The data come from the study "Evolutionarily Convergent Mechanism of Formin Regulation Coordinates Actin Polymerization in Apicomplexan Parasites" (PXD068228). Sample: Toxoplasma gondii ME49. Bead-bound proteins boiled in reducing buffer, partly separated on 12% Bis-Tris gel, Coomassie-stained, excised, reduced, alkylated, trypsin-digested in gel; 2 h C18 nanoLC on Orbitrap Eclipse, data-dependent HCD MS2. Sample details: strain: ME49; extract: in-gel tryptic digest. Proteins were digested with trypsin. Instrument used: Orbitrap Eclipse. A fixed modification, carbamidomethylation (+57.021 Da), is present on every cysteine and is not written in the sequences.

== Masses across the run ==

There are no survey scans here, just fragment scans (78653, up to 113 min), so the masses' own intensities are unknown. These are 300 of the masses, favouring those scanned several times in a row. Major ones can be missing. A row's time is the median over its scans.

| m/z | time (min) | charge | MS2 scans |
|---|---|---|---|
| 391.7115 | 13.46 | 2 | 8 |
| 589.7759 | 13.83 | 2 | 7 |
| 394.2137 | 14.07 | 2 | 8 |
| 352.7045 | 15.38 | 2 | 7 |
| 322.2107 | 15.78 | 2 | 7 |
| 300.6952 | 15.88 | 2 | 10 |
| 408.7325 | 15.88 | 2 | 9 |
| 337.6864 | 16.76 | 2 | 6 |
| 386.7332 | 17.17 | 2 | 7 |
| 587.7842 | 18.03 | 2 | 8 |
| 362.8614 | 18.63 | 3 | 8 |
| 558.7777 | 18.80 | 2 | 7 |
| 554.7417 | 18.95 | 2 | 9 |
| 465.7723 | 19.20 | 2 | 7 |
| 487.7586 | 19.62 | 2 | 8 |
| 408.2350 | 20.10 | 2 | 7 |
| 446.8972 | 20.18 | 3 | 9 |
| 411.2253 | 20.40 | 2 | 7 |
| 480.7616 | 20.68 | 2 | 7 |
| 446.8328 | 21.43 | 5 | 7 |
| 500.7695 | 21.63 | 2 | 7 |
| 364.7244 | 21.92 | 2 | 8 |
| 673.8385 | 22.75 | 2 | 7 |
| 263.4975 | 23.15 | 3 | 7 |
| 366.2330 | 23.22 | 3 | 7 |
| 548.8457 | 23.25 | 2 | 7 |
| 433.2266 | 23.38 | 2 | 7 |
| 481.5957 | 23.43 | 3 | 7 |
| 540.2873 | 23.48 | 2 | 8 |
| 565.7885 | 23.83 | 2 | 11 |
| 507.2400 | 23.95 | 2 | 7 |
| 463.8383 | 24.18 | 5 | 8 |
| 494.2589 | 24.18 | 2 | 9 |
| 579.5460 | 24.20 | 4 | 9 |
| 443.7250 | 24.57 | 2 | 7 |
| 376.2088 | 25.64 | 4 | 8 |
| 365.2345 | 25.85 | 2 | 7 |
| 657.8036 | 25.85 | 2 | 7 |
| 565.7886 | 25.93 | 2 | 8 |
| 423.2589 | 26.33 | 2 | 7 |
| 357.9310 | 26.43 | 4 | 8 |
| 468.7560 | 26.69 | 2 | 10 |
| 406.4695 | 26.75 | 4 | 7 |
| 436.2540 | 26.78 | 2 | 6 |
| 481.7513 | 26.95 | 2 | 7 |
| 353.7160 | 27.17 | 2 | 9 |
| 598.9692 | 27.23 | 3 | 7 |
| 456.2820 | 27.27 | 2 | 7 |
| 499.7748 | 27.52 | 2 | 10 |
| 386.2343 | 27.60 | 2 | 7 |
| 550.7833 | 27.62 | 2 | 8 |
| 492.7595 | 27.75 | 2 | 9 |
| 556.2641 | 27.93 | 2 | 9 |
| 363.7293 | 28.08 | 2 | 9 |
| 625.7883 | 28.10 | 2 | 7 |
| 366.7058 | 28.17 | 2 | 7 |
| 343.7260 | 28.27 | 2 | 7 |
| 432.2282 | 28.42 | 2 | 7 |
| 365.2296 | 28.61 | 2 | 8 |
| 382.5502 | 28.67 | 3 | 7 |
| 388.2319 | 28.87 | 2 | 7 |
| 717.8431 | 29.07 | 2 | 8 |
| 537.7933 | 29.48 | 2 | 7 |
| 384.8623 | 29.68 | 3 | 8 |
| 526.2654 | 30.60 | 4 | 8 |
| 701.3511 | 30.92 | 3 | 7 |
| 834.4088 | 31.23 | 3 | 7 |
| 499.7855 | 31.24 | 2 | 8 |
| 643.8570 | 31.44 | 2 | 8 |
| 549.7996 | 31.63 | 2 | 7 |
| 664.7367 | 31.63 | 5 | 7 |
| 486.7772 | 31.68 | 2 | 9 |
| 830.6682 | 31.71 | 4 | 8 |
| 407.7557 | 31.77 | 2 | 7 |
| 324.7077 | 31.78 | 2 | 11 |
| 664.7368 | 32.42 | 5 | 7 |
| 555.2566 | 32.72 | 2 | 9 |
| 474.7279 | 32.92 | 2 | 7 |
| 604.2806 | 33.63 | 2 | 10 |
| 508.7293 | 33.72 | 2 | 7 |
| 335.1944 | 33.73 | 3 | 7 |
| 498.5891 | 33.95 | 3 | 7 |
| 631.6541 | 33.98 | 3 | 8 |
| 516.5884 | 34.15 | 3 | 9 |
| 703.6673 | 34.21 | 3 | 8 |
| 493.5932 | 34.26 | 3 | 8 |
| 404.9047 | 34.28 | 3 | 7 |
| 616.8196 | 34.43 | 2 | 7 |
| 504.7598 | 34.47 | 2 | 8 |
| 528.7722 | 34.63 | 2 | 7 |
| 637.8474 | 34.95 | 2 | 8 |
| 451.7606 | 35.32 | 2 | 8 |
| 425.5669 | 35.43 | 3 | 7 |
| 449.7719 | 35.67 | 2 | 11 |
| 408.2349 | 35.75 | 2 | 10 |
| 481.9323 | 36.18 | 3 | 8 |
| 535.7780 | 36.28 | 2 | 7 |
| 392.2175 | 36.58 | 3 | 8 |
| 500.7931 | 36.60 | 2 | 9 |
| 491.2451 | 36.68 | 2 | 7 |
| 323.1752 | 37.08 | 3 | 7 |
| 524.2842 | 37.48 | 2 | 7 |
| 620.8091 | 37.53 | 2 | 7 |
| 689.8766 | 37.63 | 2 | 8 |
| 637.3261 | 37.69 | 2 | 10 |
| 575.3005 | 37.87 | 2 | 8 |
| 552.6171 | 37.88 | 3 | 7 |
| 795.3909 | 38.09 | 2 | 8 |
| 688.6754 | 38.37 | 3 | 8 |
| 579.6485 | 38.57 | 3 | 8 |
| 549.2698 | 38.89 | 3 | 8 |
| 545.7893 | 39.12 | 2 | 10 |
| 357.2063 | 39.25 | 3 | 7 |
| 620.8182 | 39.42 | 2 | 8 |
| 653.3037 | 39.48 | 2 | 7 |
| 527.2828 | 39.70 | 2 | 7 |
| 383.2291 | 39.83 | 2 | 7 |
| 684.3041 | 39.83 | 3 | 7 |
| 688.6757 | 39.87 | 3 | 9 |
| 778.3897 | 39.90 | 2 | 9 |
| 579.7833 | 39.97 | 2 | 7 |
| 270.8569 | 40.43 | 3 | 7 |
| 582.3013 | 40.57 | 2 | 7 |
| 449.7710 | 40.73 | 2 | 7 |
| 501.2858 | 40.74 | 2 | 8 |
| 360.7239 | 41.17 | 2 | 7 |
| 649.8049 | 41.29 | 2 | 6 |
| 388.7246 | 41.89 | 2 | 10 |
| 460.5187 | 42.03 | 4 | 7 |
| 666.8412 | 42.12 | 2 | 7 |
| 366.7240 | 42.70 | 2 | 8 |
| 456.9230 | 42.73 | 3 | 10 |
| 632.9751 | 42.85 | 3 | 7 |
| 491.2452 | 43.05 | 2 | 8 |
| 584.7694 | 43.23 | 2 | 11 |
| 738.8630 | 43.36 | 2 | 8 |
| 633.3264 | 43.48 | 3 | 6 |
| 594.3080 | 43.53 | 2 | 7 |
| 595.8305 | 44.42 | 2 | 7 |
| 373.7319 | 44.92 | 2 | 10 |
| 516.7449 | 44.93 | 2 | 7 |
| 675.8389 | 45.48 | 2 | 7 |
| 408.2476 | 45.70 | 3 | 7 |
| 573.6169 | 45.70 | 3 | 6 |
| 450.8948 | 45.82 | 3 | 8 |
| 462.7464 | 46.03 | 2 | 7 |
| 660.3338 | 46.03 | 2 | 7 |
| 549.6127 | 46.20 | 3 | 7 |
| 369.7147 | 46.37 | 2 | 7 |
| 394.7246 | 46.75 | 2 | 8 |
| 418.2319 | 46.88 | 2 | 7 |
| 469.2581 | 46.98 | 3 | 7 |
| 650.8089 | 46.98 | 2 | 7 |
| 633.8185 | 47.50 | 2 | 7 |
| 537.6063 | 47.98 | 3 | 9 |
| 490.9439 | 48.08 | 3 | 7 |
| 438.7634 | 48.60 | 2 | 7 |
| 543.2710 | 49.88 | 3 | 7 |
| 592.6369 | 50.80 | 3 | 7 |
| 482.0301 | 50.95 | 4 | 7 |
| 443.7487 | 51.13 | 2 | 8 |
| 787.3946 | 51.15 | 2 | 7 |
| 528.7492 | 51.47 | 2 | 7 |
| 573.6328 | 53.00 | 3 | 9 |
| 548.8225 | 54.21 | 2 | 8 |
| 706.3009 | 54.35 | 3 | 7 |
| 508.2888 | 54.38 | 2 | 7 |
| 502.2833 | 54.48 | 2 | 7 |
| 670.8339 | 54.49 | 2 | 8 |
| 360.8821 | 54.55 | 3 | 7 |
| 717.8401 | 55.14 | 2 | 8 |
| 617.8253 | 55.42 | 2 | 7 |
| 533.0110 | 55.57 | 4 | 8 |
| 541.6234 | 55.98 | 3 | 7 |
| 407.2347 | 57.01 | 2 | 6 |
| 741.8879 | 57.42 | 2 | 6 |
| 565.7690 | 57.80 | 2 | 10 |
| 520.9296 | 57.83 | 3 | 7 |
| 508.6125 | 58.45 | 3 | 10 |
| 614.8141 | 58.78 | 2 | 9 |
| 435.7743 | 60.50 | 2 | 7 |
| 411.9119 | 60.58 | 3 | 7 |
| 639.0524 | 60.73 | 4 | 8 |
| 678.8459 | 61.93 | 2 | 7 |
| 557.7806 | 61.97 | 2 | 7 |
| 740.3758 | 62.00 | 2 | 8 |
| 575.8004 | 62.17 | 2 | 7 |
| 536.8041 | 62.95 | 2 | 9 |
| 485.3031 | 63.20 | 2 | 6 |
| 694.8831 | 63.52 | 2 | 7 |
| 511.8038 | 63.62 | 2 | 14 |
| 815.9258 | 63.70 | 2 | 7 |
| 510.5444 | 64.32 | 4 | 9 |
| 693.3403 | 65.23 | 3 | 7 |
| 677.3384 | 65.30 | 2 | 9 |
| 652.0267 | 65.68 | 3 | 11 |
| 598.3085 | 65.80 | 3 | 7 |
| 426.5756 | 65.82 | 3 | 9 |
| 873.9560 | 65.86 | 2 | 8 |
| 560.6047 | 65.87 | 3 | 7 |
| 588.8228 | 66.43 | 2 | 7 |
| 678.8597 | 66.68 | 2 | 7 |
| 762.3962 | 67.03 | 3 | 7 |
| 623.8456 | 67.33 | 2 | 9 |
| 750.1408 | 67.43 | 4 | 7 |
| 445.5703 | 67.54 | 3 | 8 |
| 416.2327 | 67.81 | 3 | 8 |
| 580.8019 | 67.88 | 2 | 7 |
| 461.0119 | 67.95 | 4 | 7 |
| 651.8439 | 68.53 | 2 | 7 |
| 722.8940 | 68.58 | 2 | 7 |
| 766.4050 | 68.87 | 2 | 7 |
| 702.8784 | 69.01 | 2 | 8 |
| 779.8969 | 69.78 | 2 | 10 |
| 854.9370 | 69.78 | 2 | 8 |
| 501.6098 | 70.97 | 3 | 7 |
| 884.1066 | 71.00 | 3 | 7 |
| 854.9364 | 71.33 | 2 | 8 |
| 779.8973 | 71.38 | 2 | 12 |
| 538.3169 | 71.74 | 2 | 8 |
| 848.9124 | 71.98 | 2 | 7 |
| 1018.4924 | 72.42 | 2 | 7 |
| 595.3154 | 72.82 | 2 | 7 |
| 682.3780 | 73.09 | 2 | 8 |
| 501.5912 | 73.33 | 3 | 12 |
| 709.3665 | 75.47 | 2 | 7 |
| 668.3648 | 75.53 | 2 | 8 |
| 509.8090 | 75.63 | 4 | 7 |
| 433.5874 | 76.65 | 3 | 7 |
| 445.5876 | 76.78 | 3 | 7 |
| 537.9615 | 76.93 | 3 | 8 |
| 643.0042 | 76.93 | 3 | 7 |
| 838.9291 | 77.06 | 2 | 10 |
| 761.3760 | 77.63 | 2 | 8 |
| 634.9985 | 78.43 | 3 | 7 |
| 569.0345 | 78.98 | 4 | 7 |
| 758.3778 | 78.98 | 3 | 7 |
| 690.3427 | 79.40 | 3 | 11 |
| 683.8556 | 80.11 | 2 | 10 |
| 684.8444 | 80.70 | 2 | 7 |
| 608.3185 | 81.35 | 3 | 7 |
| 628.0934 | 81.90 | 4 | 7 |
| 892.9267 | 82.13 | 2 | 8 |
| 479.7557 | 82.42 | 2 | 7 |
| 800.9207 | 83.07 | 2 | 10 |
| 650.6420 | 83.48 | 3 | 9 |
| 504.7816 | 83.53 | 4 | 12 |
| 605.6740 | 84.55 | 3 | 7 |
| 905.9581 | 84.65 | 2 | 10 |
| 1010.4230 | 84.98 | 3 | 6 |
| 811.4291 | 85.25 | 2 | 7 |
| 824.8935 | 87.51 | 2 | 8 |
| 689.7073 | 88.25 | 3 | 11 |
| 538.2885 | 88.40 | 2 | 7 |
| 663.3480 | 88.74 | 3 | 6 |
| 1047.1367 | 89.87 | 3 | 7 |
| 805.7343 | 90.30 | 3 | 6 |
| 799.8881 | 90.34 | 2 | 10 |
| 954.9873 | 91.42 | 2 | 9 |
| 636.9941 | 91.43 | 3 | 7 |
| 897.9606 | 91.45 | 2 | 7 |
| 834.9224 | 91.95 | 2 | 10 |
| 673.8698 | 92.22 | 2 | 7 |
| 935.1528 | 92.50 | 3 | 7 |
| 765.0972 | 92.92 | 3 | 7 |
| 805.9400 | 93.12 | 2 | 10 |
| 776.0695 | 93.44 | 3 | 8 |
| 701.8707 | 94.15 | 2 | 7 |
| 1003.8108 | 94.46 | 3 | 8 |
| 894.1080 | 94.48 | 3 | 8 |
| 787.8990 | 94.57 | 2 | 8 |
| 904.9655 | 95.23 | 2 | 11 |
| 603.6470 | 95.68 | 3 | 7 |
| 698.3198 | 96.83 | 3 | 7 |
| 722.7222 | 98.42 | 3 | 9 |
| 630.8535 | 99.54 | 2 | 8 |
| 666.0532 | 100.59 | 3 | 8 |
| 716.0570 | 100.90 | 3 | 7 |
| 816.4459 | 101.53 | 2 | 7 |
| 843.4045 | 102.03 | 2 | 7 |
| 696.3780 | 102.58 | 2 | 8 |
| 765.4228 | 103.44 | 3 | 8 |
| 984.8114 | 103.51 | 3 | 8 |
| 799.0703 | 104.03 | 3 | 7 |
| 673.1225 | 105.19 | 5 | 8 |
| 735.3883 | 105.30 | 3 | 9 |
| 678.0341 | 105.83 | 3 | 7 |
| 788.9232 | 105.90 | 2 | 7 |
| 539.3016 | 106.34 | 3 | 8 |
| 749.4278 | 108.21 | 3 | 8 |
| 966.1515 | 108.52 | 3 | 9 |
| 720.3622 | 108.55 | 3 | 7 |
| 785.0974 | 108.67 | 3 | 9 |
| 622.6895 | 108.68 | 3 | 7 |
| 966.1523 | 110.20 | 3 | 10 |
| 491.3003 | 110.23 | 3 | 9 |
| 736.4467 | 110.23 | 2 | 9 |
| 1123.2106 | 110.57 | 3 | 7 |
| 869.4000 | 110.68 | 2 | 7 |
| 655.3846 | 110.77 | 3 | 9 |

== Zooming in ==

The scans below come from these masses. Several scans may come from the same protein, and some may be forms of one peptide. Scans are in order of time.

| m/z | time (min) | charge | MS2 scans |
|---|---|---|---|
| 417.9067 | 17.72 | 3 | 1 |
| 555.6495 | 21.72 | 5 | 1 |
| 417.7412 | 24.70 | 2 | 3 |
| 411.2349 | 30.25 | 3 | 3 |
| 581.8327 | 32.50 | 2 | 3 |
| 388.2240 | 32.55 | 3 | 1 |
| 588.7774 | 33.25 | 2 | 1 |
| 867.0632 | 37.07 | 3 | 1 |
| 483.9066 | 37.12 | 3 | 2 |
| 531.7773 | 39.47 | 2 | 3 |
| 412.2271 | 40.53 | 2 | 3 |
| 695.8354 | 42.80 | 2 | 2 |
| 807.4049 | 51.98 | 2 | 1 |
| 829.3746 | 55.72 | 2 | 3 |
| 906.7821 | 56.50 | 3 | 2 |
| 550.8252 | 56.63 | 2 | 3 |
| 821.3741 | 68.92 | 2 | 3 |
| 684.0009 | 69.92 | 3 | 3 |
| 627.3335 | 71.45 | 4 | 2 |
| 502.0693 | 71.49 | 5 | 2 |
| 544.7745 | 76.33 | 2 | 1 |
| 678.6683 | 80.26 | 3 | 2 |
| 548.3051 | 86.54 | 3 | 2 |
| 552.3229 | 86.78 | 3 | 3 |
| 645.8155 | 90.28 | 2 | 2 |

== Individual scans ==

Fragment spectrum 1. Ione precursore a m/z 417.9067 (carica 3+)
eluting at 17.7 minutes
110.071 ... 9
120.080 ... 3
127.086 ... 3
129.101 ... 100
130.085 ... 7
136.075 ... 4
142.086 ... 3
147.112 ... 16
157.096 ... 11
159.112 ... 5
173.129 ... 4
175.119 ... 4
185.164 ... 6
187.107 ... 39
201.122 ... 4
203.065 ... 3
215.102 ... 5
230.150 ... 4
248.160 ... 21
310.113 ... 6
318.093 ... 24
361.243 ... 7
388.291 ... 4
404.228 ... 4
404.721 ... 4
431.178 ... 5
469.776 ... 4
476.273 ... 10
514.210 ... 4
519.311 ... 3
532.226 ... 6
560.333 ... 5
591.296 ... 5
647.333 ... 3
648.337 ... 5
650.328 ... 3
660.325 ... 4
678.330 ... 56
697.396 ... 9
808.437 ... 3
Fragment assignments:
H immonium: 110.071
y1-H2O: 129.101
y1-NH3: 130.085
y1: 147.112
a2: 187.107
b2: 215.102
HGD internal: 310.113
y3: 388.291
y7-H2O^2+: 404.228
y7-NH3^2+: 404.721
y8^2+: 469.776
y9^2+: 519.311
y5: 560.333
y6: 697.396
y7-NH3: 808.437
Peptide call: DVVLQHGDLKK
Probability: 0.99
Protein: RNA recognition motif-containing protein (TGME49_223930, A0A125YNA1)
Probably co-isolated: GVSDDLTK, charge 2, m/z 417.71; its peaks: b2 157.096, y2 248.160, y3 361.243, y4 476.273, y5 591.296, y6 678.330

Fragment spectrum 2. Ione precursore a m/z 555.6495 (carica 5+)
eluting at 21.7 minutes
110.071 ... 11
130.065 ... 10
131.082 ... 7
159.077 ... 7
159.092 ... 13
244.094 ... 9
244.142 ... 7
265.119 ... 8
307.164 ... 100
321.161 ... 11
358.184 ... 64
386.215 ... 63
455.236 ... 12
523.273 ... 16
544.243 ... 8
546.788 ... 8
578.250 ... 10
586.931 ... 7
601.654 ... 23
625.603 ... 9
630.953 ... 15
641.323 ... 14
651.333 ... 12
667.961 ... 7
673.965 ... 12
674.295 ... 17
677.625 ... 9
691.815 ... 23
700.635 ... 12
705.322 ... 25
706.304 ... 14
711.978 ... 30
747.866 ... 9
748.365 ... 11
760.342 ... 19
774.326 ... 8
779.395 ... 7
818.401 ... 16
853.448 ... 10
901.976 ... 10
Fragment assignments:
H immonium: 110.071
W immonium: 159.092
NE internal: 244.094
b2: 244.142
b5^2+: 321.161
b3: 358.184
y4: 386.215
b4: 455.236
y5: 523.273
y10^2+: 578.250
y17^3+: 630.953
b5: 641.323
y6: 651.333
y18^3+: 673.965
y18^3+ iso1: 674.295
y13^2+: 691.815
y19^3+: 711.978
y14^2+: 760.342
y7: 779.395
Peptide call: SRNPWNEDQQHGGLSCEQQHPGGR
Probability: 0.99
Protein: Microneme protein MIC2 (MIC2, S8F9G8)

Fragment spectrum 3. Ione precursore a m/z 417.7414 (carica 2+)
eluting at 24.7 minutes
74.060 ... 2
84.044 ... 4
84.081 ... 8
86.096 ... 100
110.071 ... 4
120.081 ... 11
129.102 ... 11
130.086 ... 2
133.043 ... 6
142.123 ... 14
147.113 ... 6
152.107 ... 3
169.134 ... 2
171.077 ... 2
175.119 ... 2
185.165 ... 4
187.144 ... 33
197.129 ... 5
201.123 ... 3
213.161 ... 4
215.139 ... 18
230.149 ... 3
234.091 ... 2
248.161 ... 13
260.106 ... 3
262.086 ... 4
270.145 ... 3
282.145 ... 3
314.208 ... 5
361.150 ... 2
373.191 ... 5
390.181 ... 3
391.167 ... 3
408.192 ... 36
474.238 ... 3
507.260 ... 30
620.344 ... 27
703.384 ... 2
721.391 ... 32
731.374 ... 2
Fragment assignments:
T immonium: 74.060
K-NH3 immonium: 84.081
L/I immonium: 86.096
y1-H2O: 129.102
y1-NH3: 130.086
C(cam) immonium: 133.043
y1: 147.113
IV-CO internal: 185.165
a2: 187.144
b2-H2O: 197.129
IV internal: 213.161
b2: 215.139
y2-H2O: 230.149
CT-CO internal: 234.091
y2: 248.161
VC internal: 260.106
CT internal: 262.086
TIV internal: 314.208
IVC internal: 373.191
y3-H2O: 390.181
y3-NH3: 391.167
y3: 408.192
TIVC internal: 474.238
y4: 507.260
y5: 620.344
y6-H2O: 703.384
y6: 721.391
Peptide call: ITIVCTK
Probability: 0.99
Protein: Alba 2 (TGME49_218820, A0A125YFQ8)

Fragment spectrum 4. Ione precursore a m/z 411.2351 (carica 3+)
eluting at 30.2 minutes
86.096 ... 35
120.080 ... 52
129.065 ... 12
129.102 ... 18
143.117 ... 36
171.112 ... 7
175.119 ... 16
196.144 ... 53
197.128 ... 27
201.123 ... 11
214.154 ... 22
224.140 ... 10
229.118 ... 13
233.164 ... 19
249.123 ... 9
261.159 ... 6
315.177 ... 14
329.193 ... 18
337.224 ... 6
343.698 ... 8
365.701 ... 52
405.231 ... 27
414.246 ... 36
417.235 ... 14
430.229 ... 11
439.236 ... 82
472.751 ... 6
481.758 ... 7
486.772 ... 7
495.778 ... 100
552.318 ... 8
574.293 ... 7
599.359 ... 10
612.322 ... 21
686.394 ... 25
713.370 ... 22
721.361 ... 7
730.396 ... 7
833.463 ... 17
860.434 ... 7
Fragment assignments:
L/I immonium: 86.096
F immonium: 120.080
y1: 175.119
a2: 214.154
b2-H2O: 224.140
LF-CO internal: 233.164
FT internal: 249.123
LF internal: 261.159
y6^2+: 315.177
y3: 329.193
b3-H2O: 337.224
y7^2+: 365.701
prec-H2O^3+: 405.231
y8-H2O^2+: 430.229
y8^2+: 439.236
y9-H2O^2+: 486.772
y9^2+: 495.778
y10^2+: 552.318
y6-NH3: 612.322
y7-NH3: 713.370
y7: 730.396
y8-NH3: 860.434
Peptide call: QILFTGSRPGR
Probability: 0.99
Protein: Microneme protein MIC2 (MIC2, S8F9G8)

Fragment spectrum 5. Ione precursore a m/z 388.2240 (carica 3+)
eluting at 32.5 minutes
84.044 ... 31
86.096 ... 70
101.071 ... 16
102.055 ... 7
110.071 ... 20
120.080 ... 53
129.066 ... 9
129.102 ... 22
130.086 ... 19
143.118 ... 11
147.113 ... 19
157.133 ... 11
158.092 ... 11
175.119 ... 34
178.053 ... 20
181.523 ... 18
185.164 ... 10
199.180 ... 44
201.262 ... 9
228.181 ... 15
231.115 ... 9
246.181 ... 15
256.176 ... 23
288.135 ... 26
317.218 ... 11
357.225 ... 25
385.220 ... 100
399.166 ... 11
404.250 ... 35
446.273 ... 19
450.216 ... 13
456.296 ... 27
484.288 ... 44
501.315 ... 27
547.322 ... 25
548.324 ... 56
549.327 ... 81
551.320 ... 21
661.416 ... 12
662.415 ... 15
Fragment assignments:
E-H2O immonium: 84.044
Q immonium: 101.071
E immonium: 102.055
b2-NH3^2+: 120.080
y1-H2O: 129.102
y1-NH3: 130.086
y1: 147.113
a2: 228.181
y2: 246.181
b2: 256.176
y3: 317.218
a3: 357.225
b3: 385.220
y4: 404.250
a4: 456.296
b4: 484.288
y5: 551.320
Peptide call: RVEVQFSAVK
Probability: 0.99
Protein: RNA recognition motif-containing protein (TGME49_223930, A0A125YNA1)

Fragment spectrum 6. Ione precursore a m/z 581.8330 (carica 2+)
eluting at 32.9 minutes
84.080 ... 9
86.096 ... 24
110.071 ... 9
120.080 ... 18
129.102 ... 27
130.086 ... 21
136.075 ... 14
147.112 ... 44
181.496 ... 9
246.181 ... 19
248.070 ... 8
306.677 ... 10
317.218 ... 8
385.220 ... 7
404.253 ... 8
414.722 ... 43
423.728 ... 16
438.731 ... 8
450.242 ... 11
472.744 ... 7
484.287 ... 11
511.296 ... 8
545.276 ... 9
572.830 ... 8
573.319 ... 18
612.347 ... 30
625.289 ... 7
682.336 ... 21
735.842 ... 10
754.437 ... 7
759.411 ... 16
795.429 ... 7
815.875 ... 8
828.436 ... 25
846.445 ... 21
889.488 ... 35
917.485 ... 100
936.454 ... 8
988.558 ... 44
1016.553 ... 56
Same neutral mass as scan 5, at another charge and at about the same time. Shared peaks include that scan's b3, b4, y1, y2, y3 and y4.
Fragment assignments:
K-NH3 immonium: 84.080
F immonium: 120.080
y1-H2O: 129.102
y1-NH3: 130.086
y1: 147.112
y2: 246.181
b5^2+: 306.677
y3: 317.218
b3: 385.220
y4: 404.253
b7-H2O^2+: 414.722
b7^2+: 423.728
b8-H2O^2+: 450.242
b4: 484.287
prec-H2O^2+: 572.830
prec-NH3^2+: 573.319
b5: 612.347
b6: 759.411
b7-H2O: 828.436
b7: 846.445
a8: 889.488
b8: 917.485
a9: 988.558
b9: 1016.553
Peptide call: RVEVQFSAVK
Probability: 0.99
Protein: RNA recognition motif-containing protein (TGME49_223930, A0A125YNA1)

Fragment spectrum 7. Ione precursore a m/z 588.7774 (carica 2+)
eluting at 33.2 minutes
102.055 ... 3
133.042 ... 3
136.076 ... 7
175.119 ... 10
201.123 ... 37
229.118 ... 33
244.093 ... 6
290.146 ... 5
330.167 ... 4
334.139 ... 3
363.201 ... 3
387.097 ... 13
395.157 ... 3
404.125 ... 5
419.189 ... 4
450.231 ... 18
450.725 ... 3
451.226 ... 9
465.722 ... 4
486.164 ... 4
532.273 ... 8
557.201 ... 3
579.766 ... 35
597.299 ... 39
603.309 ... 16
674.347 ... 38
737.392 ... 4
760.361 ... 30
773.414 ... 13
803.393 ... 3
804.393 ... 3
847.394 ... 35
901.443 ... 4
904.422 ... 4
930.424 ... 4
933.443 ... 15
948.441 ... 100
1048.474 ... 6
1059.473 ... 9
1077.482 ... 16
Fragment assignments:
E immonium: 102.055
Y immonium: 136.076
y1: 175.119
a2: 201.123
b2: 229.118
y5-H2O^2+: 290.146
b3: 330.167
y3: 363.201
y4: 450.231
y8-H2O^2+: 465.722
y5: 597.299
y6: 760.361
y7: 847.394
y8-H2O: 930.424
y8: 948.441
y9-H2O: 1059.473
y9: 1077.482
Peptide call: VETSYFSSTR
Probability: 0.90
Protein: Alba 2 (TGME49_218820, A0A125YFQ8)
Probably co-isolated: QDCVAALEDR, charge 2, m/z 588.77; its peaks: b2 244.093, b3 404.125, y3 419.189, y4 532.273, y5 603.309, y6 674.347, y7 773.414, y8 933.443, y9 1048.474

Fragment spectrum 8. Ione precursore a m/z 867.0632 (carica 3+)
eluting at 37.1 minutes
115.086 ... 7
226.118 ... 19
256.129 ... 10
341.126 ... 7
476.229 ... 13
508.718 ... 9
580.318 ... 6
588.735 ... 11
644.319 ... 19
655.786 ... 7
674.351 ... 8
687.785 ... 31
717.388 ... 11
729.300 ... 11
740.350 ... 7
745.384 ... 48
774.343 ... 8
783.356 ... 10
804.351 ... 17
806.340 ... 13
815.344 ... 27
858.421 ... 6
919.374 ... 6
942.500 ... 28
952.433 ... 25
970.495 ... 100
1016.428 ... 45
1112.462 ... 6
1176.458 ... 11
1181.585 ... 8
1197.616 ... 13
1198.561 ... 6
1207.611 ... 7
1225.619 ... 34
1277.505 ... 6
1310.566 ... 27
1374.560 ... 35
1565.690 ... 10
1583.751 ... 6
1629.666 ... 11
Fragment assignments:
PQ internal: 226.118
SAP internal: 256.129
y4: 476.229
y9^2+: 508.718
y6-CH4SO: 580.318
y10^2+: 588.735
y6: 644.319
y12-CH4SO^2+: 655.786
b6: 674.351
y12^2+: 687.785
a7: 717.388
y13-H2O^2+: 729.300
y7-CH4SO: 740.350
b7: 745.384
y7: 804.351
y15-H2O^2+: 806.340
y15^2+: 815.344
y8: 919.374
a9: 942.500
y9-CH4SO: 952.433
b9: 970.495
y9: 1016.428
y10-CH4SO: 1112.462
y10: 1176.458
a12: 1197.616
b12-H2O: 1207.611
b12: 1225.619
y11: 1277.505
y12-CH4SO: 1310.566
y12: 1374.560
y15-CH4SO: 1565.690
b15: 1583.751
Peptide call: TRTEVSAPQPGTPTCPDCPAPM(ox)GR
Probability: 0.90
Protein: Microneme protein MIC2 (MIC2, S8F9G8)

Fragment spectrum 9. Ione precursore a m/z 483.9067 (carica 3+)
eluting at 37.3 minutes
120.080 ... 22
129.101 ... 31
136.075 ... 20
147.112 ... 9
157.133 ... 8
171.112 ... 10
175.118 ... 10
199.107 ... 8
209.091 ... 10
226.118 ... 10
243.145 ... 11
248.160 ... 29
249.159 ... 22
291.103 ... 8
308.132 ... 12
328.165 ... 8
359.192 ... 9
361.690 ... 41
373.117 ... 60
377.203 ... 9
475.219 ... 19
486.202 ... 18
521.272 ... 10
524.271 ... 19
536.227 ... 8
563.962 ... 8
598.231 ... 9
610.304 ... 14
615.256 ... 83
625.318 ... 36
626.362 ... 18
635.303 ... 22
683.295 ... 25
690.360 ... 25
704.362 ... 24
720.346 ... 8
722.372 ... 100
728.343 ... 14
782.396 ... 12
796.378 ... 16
Fragment assignments:
F immonium: 120.080
y1-H2O: 129.101
y1: 147.112
PT-CO internal: 171.112
PT internal: 199.107
b2-NH3: 226.118
b2: 243.145
y2: 248.160
b5^2+: 308.132
y3-H2O: 359.192
y6^2+: 361.690
PCD internal: 373.117
y3: 377.203
PTFE internal: 475.219
PCDL internal: 486.202
y4: 524.271
b5-NH3: 598.231
b5: 615.256
y5: 625.318
y6-H2O: 704.362
y6: 722.372
b6: 728.343
Peptide call: NKPCDLPTFETK
Probability: 0.99
Protein: Microneme protein MIC2 (MIC2, S8F9G8)

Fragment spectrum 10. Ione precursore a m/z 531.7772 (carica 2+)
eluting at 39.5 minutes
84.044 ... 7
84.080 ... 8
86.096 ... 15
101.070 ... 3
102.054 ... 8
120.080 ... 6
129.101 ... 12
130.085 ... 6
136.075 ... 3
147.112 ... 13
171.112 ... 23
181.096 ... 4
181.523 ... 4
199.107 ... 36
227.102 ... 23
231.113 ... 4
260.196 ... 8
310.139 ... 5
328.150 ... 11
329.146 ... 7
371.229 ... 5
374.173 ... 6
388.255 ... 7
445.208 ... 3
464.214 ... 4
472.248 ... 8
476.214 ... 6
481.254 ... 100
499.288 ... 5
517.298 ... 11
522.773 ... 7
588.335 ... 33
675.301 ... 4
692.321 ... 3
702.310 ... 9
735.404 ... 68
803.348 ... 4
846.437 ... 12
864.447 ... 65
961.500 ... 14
Fragment assignments:
E-H2O immonium: 84.044
K-NH3 immonium: 84.080
L/I immonium: 86.096
Q immonium: 101.070
E immonium: 102.054
F immonium: 120.080
y1-H2O: 129.101
y1-NH3: 130.085
y1: 147.112
a2: 171.112
b2-H2O: 181.096
b2: 199.107
PE internal: 227.102
y2: 260.196
b3-H2O: 310.139
b3: 328.150
AEQ internal: 329.146
y3-NH3: 371.229
PEF internal: 374.173
y3: 388.255
PEFA internal: 445.208
y8-H2O^2+: 472.248
FAEQ internal: 476.214
y8^2+: 481.254
y4-H2O: 499.288
y4: 517.298
prec-H2O^2+: 522.773
y5: 588.335
b6: 675.301
PEFAEQ internal: 702.310
y6: 735.404
y7-H2O: 846.437
y7: 864.447
y8: 961.500
Peptide call: TPEFAEQIK
Probability: 0.99
Protein: Alba 2 (TGME49_218820, A0A125YFQ8)

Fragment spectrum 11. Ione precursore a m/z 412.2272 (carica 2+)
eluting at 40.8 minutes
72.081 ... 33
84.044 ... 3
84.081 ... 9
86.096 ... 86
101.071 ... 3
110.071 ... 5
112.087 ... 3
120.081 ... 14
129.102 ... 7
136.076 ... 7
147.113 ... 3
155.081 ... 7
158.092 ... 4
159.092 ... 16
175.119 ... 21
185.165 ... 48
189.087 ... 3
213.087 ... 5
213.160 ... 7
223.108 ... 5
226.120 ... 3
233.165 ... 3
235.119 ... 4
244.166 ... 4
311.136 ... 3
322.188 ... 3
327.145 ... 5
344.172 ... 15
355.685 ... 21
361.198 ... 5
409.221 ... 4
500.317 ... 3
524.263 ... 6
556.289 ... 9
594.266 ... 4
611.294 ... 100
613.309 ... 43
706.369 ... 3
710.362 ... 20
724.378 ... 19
Fragment assignments:
L/I immonium: 86.096
R-NH3 immonium: 112.087
F immonium: 120.081
Y immonium: 136.076
PG internal: 155.081
y1-NH3: 158.092
y1: 175.119
y6^2+: 355.685
y3: 409.221
y4: 556.289
y5: 613.309
y6: 710.362
Peptide call: IPGFYAR
Probability: 0.99
Protein: Alba 2 (TGME49_218820, A0A125YFQ8)

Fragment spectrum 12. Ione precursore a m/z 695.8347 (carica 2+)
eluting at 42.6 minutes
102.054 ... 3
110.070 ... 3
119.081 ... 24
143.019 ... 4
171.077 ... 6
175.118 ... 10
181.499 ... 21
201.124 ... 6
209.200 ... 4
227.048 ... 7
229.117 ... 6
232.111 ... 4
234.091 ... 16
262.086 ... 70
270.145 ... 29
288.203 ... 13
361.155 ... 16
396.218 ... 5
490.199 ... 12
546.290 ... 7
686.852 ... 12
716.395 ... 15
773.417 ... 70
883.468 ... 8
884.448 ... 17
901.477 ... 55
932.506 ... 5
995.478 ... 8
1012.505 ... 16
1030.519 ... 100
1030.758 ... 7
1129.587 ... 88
Fragment assignments:
E immonium: 102.054
y1: 175.118
VE-CO internal: 201.124
VE internal: 229.117
a2: 234.091
b2: 262.086
y2: 288.203
b3: 361.155
b4: 490.199
y4: 546.290
y6: 716.395
y7: 773.417
y8-H2O: 883.468
y8-NH3: 884.448
y8: 901.477
y9-H2O: 1012.505
y9: 1030.519
y10: 1129.587
Peptide call: TCVEQGGLEEIR
Probability: 0.99
Protein: Microneme protein MIC2 (MIC2, S8F9G8)

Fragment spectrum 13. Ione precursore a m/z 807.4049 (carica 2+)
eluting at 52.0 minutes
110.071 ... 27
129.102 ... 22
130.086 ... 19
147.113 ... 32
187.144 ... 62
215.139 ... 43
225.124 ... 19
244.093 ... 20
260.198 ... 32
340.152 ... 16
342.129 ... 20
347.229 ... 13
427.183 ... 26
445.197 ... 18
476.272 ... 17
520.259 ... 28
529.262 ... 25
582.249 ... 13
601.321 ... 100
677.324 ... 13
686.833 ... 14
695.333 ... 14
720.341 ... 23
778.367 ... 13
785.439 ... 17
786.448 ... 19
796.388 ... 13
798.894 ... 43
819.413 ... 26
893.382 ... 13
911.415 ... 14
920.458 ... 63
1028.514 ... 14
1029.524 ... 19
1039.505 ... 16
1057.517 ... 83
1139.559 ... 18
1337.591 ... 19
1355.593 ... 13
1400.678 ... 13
Fragment assignments:
y1-H2O: 129.102
y1-NH3: 130.086
y1: 147.113
a2: 187.144
b2: 215.139
y2: 260.198
PED internal: 342.129
y5: 601.321
y7: 785.439
prec-NH3^2+: 798.894
y9: 1028.514
y10-NH3: 1139.559
b12-NH3: 1337.591
Peptide call: TIDQQNEALPEDLK
Probability: 0.90
Protein: Microneme protein MIC2 (MIC2, S8F9G8)

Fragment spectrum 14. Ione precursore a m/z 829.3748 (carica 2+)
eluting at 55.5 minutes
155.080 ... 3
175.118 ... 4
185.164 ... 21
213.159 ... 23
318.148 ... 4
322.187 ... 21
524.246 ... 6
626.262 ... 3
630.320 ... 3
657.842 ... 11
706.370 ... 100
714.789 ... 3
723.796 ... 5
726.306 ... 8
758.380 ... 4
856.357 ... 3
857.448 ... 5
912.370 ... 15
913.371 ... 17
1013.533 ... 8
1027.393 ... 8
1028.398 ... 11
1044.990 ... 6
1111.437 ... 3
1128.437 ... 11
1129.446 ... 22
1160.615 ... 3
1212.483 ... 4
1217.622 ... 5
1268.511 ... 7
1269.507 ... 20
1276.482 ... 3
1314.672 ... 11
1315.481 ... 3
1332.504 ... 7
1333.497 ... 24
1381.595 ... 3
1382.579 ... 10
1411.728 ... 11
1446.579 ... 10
Fragment assignments:
y1: 175.118
a2: 185.164
b2: 213.159
IGM(ox) internal: 318.148
y2: 322.187
y4: 524.246
y13-NH3^2+: 714.789
y6: 726.306
y8: 912.370
y8 iso1: 913.371
y9: 1027.393
y10: 1128.437
y12-NH3: 1315.481
y12: 1332.504
Peptide call: LVIGM(ox)TDGESDSDFR
Probability: 0.99
Protein: Microneme protein MIC2 (MIC2, S8F9G8)

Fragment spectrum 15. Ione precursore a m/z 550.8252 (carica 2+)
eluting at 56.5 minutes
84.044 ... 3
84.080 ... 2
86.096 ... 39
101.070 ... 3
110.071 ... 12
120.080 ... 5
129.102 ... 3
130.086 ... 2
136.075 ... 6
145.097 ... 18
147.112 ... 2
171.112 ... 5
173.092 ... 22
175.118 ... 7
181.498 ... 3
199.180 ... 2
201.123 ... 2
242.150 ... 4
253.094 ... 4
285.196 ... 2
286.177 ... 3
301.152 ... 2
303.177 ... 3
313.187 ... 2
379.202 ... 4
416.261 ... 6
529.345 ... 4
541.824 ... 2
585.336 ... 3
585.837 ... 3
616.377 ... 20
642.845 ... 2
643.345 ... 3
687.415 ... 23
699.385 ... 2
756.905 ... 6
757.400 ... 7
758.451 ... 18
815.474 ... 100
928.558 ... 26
Fragment assignments:
Q-NH3 immonium: 84.044
L/I immonium: 86.096
Q immonium: 101.070
a2: 145.097
IG internal: 171.112
b2: 173.092
y1: 175.118
SL internal: 201.123
LQ internal: 242.150
b3: 286.177
y2: 303.177
AIGA internal: 313.187
y3: 416.261
y4: 529.345
prec-H2O^2+: 541.824
y5: 616.377
y6: 687.415
y7: 758.451
y8: 815.474
y9: 928.558
Peptide call: TAIGAASLLQR
Probability: 0.99
Protein: Alba 2 (TGME49_218820, A0A125YFQ8)

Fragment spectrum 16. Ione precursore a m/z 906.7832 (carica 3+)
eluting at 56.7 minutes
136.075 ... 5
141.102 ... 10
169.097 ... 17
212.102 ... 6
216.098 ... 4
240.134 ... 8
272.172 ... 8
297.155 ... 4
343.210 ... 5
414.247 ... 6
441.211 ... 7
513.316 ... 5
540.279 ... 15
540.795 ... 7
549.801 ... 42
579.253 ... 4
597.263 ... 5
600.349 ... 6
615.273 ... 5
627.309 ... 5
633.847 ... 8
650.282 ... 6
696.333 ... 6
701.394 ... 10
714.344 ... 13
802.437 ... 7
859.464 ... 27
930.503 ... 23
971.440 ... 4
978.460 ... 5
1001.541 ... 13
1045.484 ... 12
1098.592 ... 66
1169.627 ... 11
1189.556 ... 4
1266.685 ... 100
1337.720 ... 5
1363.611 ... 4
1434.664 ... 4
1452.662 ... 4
Fragment assignments:
Y immonium: 136.075
AP-CO internal: 141.102
AP internal: 169.097
SGA internal: 216.098
APA internal: 240.134
y2: 272.172
PAAG internal: 297.155
y3: 343.210
y4: 414.247
PGSGAA internal: 441.211
y5: 513.316
y12-H2O^2+: 540.795
y12^2+: 549.801
b8-H2O: 597.263
y6: 600.349
b8: 615.273
y14^2+: 633.847
b9-H2O: 696.333
y7: 701.394
b9: 714.344
y8: 802.437
y9: 859.464
y10: 930.503
b12-H2O: 971.440
y11: 1001.541
y12: 1098.592
y13: 1169.627
y14: 1266.685
y15: 1337.720
b16-H2O: 1363.611
b17-H2O: 1434.664
b17: 1452.662
Peptide call: SSPGSGAAVSTSYAGTAPAPAAGTTSVAAPR
Probability: 0.99
Protein: RNA recognition motif-containing protein (TGME49_223930, A0A125YNA1)

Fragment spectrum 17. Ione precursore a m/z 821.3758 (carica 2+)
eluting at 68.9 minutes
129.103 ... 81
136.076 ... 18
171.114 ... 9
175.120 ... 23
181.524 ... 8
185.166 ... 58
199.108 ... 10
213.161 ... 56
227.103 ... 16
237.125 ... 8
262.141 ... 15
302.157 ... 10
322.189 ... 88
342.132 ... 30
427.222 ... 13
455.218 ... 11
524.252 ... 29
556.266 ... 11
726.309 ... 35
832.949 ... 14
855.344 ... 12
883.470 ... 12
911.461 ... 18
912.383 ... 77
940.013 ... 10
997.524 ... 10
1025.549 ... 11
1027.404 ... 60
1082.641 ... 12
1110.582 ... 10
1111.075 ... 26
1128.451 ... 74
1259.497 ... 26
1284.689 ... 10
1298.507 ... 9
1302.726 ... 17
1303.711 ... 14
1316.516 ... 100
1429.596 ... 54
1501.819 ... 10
Against scan 14, the neutral mass is about 16.00 Da lighter. Shared peaks include scan 14's b2, y1, y2, y4, y6, y8, y9 and y10. Moved by the same mass: scan 14's y12 to 1316.516.
Fragment assignments:
IG internal: 171.114
y1: 175.120
a2: 185.166
b2: 213.161
IGM internal: 302.157
y2: 322.189
y4: 524.252
y6: 726.309
y7: 855.344
y8: 912.383
y9: 1027.404
y10: 1128.451
y11: 1259.497
y12-H2O: 1298.507
y12: 1316.516
y13: 1429.596
Peptide call: LVIGMTDGESDSDFR
Probability: 0.99
Protein: Microneme protein MIC2 (MIC2, S8F9G8)

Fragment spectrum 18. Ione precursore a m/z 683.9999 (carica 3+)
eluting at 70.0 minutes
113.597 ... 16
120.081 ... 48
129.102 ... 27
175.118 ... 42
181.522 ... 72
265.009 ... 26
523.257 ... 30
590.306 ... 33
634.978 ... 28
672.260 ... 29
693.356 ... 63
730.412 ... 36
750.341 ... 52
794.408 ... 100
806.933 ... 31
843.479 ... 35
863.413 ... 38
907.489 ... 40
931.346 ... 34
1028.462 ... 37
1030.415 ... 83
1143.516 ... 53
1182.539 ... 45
Fragment assignments:
y1-H2O: 129.102
y5: 523.257
y7: 693.356
y8-CH4SO: 730.412
y8: 794.408
y9: 907.489
b8: 931.346
b9: 1030.415
b10: 1143.516
Peptide call: DDKPACDEVIITGLGM(ox)ATK
Probability: 0.90
Protein: Alba 2 (TGME49_218820, A0A125YFQ8)

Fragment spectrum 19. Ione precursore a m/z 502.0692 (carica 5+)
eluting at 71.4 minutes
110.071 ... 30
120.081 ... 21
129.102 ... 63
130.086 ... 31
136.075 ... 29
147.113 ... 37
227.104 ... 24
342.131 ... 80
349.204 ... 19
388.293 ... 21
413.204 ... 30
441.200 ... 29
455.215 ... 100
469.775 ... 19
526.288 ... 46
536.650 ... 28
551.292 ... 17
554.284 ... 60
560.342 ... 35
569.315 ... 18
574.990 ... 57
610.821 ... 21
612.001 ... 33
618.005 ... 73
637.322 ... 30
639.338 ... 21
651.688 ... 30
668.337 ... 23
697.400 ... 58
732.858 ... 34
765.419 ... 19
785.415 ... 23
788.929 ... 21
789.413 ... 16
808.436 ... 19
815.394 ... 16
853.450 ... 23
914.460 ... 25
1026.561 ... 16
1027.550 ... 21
Relative to scan 1, the neutral mass is about 1254.61 Da heavier. Recurring here: that scan's y1, y3, y5, y6 and y8^2+.
Fragment assignments:
H immonium: 110.071
y1-H2O: 129.102
y1-NH3: 130.086
y1: 147.113
PE internal: 227.104
PED internal: 342.131
y6^2+: 349.204
y3: 388.293
PEDV internal: 441.200
b4: 455.215
y8^2+: 469.775
a5: 526.288
y14^3+: 536.650
b5: 554.284
y5: 560.342
y15^3+: 574.990
y16^3+: 618.005
b6-H2O: 637.322
y17^3+: 651.688
y6: 697.400
y7-NH3: 808.436
y18^2+: 1026.561
Peptide call: LPEDVTEDSLRDVVLQHGDLKK
Probability: 0.90
Protein: RNA recognition motif-containing protein (TGME49_223930, A0A125YNA1)

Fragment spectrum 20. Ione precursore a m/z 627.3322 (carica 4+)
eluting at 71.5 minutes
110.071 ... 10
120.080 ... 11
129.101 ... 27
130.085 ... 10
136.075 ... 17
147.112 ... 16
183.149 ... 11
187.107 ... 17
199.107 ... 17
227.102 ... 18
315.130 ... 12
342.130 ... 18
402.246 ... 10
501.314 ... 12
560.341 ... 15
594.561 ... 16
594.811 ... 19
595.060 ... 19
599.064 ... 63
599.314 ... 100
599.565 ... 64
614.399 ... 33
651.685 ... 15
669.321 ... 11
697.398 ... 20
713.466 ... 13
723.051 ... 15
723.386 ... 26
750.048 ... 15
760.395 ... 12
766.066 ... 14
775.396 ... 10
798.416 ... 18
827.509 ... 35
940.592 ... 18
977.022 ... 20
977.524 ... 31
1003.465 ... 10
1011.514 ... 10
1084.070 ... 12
Same neutral mass as scan 19, in a different charge state and at about the same time. Recurring here: scan 19's y1, y5, y6 and y17^3+.
Fragment assignments:
H immonium: 110.071
y1-H2O: 129.101
y1-NH3: 130.085
y1: 147.112
a2: 183.149
PED internal: 342.130
y5: 560.341
y21^4+: 599.064
y21^4+ iso1: 599.314
y21^4+ iso2: 599.565
y17^3+: 651.685
y6: 697.398
y19^3+: 723.051
y19^3+ iso1: 723.386
y20^3+: 766.066
y21^3+: 798.416
y17^2+: 977.022
y17^2+ iso1: 977.524
y19^2+: 1084.070
Peptide call: LPEDVTEDSLRDVVLQHGDLKK
Probability: 0.90
Protein: RNA recognition motif-containing protein (TGME49_223930, A0A125YNA1)
Probably co-isolated: ADQLNVLVLNR, charge 2, m/z 627.86; its peaks: b3 315.130, y3 402.246, y4 501.314, y5 614.399, y6 713.466, y7 827.509, y8 940.592

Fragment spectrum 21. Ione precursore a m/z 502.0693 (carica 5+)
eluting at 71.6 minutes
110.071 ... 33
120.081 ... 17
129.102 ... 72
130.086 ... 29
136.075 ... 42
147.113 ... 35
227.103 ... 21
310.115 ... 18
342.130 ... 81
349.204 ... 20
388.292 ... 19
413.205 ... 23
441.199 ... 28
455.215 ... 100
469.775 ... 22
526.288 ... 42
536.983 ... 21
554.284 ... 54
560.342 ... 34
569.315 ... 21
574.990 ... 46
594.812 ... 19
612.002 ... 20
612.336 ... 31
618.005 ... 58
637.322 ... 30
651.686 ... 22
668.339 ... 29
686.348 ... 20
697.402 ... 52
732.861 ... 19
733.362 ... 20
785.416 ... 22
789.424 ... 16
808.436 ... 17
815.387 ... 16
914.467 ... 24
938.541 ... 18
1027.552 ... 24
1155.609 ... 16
Same precursor as scan 19 and at about the same time. The peaks in common include that scan's y3, y5, y6, y6^2+, y8^2+, y15^3+, y16^3+ and y17^3+.
Fragment assignments:
H immonium: 110.071
y1-H2O: 129.102
y1-NH3: 130.086
y1: 147.113
PE internal: 227.103
HGD internal: 310.115
PED internal: 342.130
y6^2+: 349.204
y3: 388.292
PEDV internal: 441.199
b4: 455.215
y8^2+: 469.775
a5: 526.288
b5: 554.284
y5: 560.342
y15^3+: 574.990
y16^3+: 618.005
b6-H2O: 637.322
y17^3+: 651.686
y6: 697.402
y7-NH3: 808.436
y8: 938.541
Peptide call: LPEDVTEDSLRDVVLQHGDLKK
Probability: 0.90
Protein: RNA recognition motif-containing protein (TGME49_223930, A0A125YNA1)

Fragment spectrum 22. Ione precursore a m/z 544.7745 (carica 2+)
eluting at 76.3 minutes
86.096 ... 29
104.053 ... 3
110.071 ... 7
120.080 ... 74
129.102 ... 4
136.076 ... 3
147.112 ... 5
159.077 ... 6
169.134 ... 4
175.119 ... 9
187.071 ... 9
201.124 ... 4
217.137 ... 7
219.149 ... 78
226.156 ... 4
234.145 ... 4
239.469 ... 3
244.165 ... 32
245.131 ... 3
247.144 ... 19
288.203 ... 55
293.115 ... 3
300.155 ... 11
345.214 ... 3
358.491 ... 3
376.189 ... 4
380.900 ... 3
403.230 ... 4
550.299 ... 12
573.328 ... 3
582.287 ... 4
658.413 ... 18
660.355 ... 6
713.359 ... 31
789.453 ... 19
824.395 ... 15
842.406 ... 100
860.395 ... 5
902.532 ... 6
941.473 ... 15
Fragment assignments:
L/I immonium: 86.096
F immonium: 120.080
Y immonium: 136.076
y1: 175.119
a2: 219.149
b2: 247.144
y2: 288.203
EY internal: 293.115
b3: 376.189
y3: 403.230
y4: 550.299
y5: 713.359
y6-H2O: 824.395
y6: 842.406
y7: 941.473
Peptide call: FVEYFDLR
Probability: 0.99
Protein: RNA recognition motif-containing protein (TGME49_223930, A0A125YNA1)

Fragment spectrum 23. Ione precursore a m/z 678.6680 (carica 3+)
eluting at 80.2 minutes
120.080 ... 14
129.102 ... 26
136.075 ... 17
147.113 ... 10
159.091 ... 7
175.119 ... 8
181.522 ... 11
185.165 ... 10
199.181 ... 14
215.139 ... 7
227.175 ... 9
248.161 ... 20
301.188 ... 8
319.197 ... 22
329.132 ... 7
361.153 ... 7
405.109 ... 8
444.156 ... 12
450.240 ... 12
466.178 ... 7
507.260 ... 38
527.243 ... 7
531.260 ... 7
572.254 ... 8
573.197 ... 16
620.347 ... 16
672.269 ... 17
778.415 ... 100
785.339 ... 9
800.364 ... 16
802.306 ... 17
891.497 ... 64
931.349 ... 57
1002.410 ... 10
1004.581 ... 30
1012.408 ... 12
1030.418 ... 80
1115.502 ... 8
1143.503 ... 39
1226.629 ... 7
Compared with scan 18, this peptide measures about 16.00 Da lighter. Shared peaks include scan 18's b8, b9 and b10. Shifted by that mass: scan 18's y5 to 507.260, y8 to 778.415, y9 to 891.497.
Fragment assignments:
y1-H2O: 129.102
y1: 147.113
II-CO internal: 199.181
IT internal: 215.139
II internal: 227.175
y2: 248.161
y3-H2O: 301.188
y3: 319.197
GMAT internal: 361.153
CDE internal: 405.109
PACD internal: 444.156
y4: 450.240
b8^2+: 466.178
y5: 507.260
b5: 527.243
b10^2+: 572.254
PACDE internal: 573.197
y6: 620.347
PACDEV internal: 672.269
y8: 778.415
b7: 802.306
y9: 891.497
b8: 931.349
y10: 1004.581
b9-H2O: 1012.408
b9: 1030.418
a10: 1115.502
b10: 1143.503
Peptide call: DDKPACDEVIITGLGMATK
Probability: 0.99
Protein: Alba 2 (TGME49_218820, A0A125YFQ8)

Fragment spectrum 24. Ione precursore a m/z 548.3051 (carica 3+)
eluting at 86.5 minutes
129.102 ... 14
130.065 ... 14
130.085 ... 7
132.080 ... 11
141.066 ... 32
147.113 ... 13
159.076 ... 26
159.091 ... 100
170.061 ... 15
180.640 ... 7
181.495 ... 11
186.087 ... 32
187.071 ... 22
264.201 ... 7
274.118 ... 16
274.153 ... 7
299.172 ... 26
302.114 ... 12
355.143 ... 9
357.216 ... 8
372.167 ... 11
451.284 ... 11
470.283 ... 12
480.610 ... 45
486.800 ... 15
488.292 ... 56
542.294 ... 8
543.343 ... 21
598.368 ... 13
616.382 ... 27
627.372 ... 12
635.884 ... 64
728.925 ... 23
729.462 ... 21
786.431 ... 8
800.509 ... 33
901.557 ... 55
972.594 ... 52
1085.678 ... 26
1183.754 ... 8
Fragment assignments:
y1-H2O: 129.102
y1-NH3: 130.085
y1: 147.113
a2: 159.076
W immonium: 159.091
GQ internal: 186.087
b2: 187.071
DW-CO internal: 274.118
GQL internal: 299.172
DW internal: 302.114
b3-H2O: 355.143
LATA internal: 357.216
WGQ internal: 372.167
y8^2+: 451.284
y4-H2O: 470.283
y9^2+: 486.800
y4: 488.292
y10^2+: 543.343
y11-H2O^2+: 598.368
y5: 616.382
y12-NH3^2+: 627.372
y12^2+: 635.884
y13^2+: 728.925
y6: 729.462
y14^2+: 786.431
y7: 800.509
y8: 901.557
y9: 972.594
y10: 1085.678
Peptide call: ADWGQLATAIKPMLK
Probability: 0.99
Protein: Microneme protein MIC2 (MIC2, S8F9G8)

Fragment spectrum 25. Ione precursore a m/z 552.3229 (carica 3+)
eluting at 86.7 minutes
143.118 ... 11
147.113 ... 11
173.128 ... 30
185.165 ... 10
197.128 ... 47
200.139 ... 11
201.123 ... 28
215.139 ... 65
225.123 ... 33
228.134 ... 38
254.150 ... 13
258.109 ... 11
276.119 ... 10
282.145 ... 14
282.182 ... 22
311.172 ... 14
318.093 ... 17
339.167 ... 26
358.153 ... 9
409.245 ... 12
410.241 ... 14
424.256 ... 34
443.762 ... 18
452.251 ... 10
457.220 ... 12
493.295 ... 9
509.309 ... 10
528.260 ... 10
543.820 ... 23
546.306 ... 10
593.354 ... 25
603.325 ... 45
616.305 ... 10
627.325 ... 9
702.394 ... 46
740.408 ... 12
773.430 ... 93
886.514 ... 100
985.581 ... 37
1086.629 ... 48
Fragment assignments:
y1: 147.113
VT-CO internal: 173.128
VT internal: 201.123
a2: 215.139
b2-H2O: 225.123
LGG internal: 228.134
b3-H2O: 282.145
b4-H2O: 339.167
GHY internal: 358.153
y3: 409.245
y8^2+: 443.762
b5-H2O: 452.251
VGHY internal: 457.220
y9^2+: 493.295
y15^3+: 509.309
y10^2+: 543.820
y4: 546.306
y11^2+: 593.354
y5: 603.325
y6: 702.394
y7: 773.430
y8: 886.514
y9: 985.581
y10: 1086.629
Peptide call: ELGGIVTVLAVGHYVK
Probability: 0.99
Protein: Microneme protein MIC2 (MIC2, S8F9G8)

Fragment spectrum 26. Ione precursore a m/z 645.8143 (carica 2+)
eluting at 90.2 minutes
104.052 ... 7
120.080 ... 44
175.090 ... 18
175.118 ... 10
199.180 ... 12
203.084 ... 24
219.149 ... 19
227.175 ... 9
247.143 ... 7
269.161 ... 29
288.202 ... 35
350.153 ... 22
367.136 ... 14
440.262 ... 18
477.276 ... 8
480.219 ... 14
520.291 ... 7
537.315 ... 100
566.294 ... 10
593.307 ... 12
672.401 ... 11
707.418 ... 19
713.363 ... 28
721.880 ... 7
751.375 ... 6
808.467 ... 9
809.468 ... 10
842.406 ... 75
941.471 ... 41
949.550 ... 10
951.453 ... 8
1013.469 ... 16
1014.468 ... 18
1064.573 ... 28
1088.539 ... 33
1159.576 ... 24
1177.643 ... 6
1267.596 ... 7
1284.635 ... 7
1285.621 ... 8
Fragment assignments:
M immonium: 104.052
F immonium: 120.080
a2: 175.090
y1: 175.118
b2: 203.084
FV-CO internal: 219.149
FV internal: 247.143
y2: 288.202
b3: 350.153
y4: 566.294
y5: 713.363
y6: 842.406
y7: 941.471
y8: 1088.539
y9: 1159.576
Peptide call: MAFVEFYDLR
Probability: 0.99
Protein: RNA recognition motif-containing protein (TGME49_223930, A0A125YNA1)

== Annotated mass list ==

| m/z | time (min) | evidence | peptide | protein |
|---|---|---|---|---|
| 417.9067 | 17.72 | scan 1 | DVVLQHGDLKK | RNA recognition motif-containing protein (A0A125YNA1) |
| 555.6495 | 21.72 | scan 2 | SRNPWNEDQQHGGLSCEQQHPGGR | MIC2 |
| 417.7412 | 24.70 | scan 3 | ITIVCTK | Alba 2 (A0A125YFQ8) |
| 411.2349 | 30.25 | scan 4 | QILFTGSRPGR | MIC2 |
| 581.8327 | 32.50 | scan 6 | RVEVQFSAVK | RNA recognition motif-containing protein (A0A125YNA1) |
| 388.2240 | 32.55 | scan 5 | RVEVQFSAVK | RNA recognition motif-containing protein (A0A125YNA1) |
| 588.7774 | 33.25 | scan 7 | VETSYFSSTR | Alba 2 (A0A125YFQ8) |
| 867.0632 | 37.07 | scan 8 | TRTEVSAPQPGTPTCPDCPAPM(ox)GR | MIC2 |
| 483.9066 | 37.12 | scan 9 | NKPCDLPTFETK | MIC2 |
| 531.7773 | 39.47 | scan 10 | TPEFAEQIK | Alba 2 (A0A125YFQ8) |
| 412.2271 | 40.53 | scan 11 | IPGFYAR | Alba 2 (A0A125YFQ8) |
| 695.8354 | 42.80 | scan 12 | TCVEQGGLEEIR | MIC2 |
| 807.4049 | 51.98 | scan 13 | TIDQQNEALPEDLK | MIC2 |
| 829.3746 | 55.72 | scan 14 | LVIGM(ox)TDGESDSDFR | MIC2 |
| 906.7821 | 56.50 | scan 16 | SSPGSGAAVSTSYAGTAPAPAAGTTSVAAPR | RNA recognition motif-containing protein (A0A125YNA1) |
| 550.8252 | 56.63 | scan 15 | TAIGAASLLQR | Alba 2 (A0A125YFQ8) |
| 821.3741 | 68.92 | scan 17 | LVIGMTDGESDSDFR | MIC2 |
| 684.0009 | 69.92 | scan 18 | DDKPACDEVIITGLGM(ox)ATK | Alba 2 (A0A125YFQ8) |
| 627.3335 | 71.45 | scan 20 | LPEDVTEDSLRDVVLQHGDLKK | RNA recognition motif-containing protein (A0A125YNA1) |
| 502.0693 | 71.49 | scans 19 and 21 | LPEDVTEDSLRDVVLQHGDLKK | RNA recognition motif-containing protein (A0A125YNA1) |
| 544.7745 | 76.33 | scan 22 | FVEYFDLR | RNA recognition motif-containing protein (A0A125YNA1) |
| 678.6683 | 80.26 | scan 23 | DDKPACDEVIITGLGMATK | Alba 2 (A0A125YFQ8) |
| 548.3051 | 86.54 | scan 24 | ADWGQLATAIKPMLK | MIC2 |
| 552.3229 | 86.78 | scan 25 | ELGGIVTVLAVGHYVK | MIC2 |
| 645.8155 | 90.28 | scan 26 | MAFVEFYDLR | RNA recognition motif-containing protein (A0A125YNA1) |

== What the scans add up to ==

- Scans 1, 5, 6, 16, 19, 20, 21, 22 and 26: 6 peptides of RNA recognition motif-containing protein (TGME49_223930, A0A125YNA1). These scans cover residues 73-94, 103-112, 130-139, 197-204 and 351-381 of its 382 residues.
- Scans 2, 4, 8, 9, 12, 13, 14, 17, 24 and 25: 9 peptides of Microneme protein MIC2 (MIC2, S8F9G8). These scans cover residues 166-176, 182-196, 206-221, 247-261, 294-329, 494-517, 569-582 and 629-640 of its 769 residues.
- Scans 3, 7, 10, 11, 15, 18 and 23: 6 peptides of Alba 2 (TGME49_218820, A0A125YFQ8). These scans cover residues 42-48, 58-87, 96-105 and 114-129 of its 148 residues.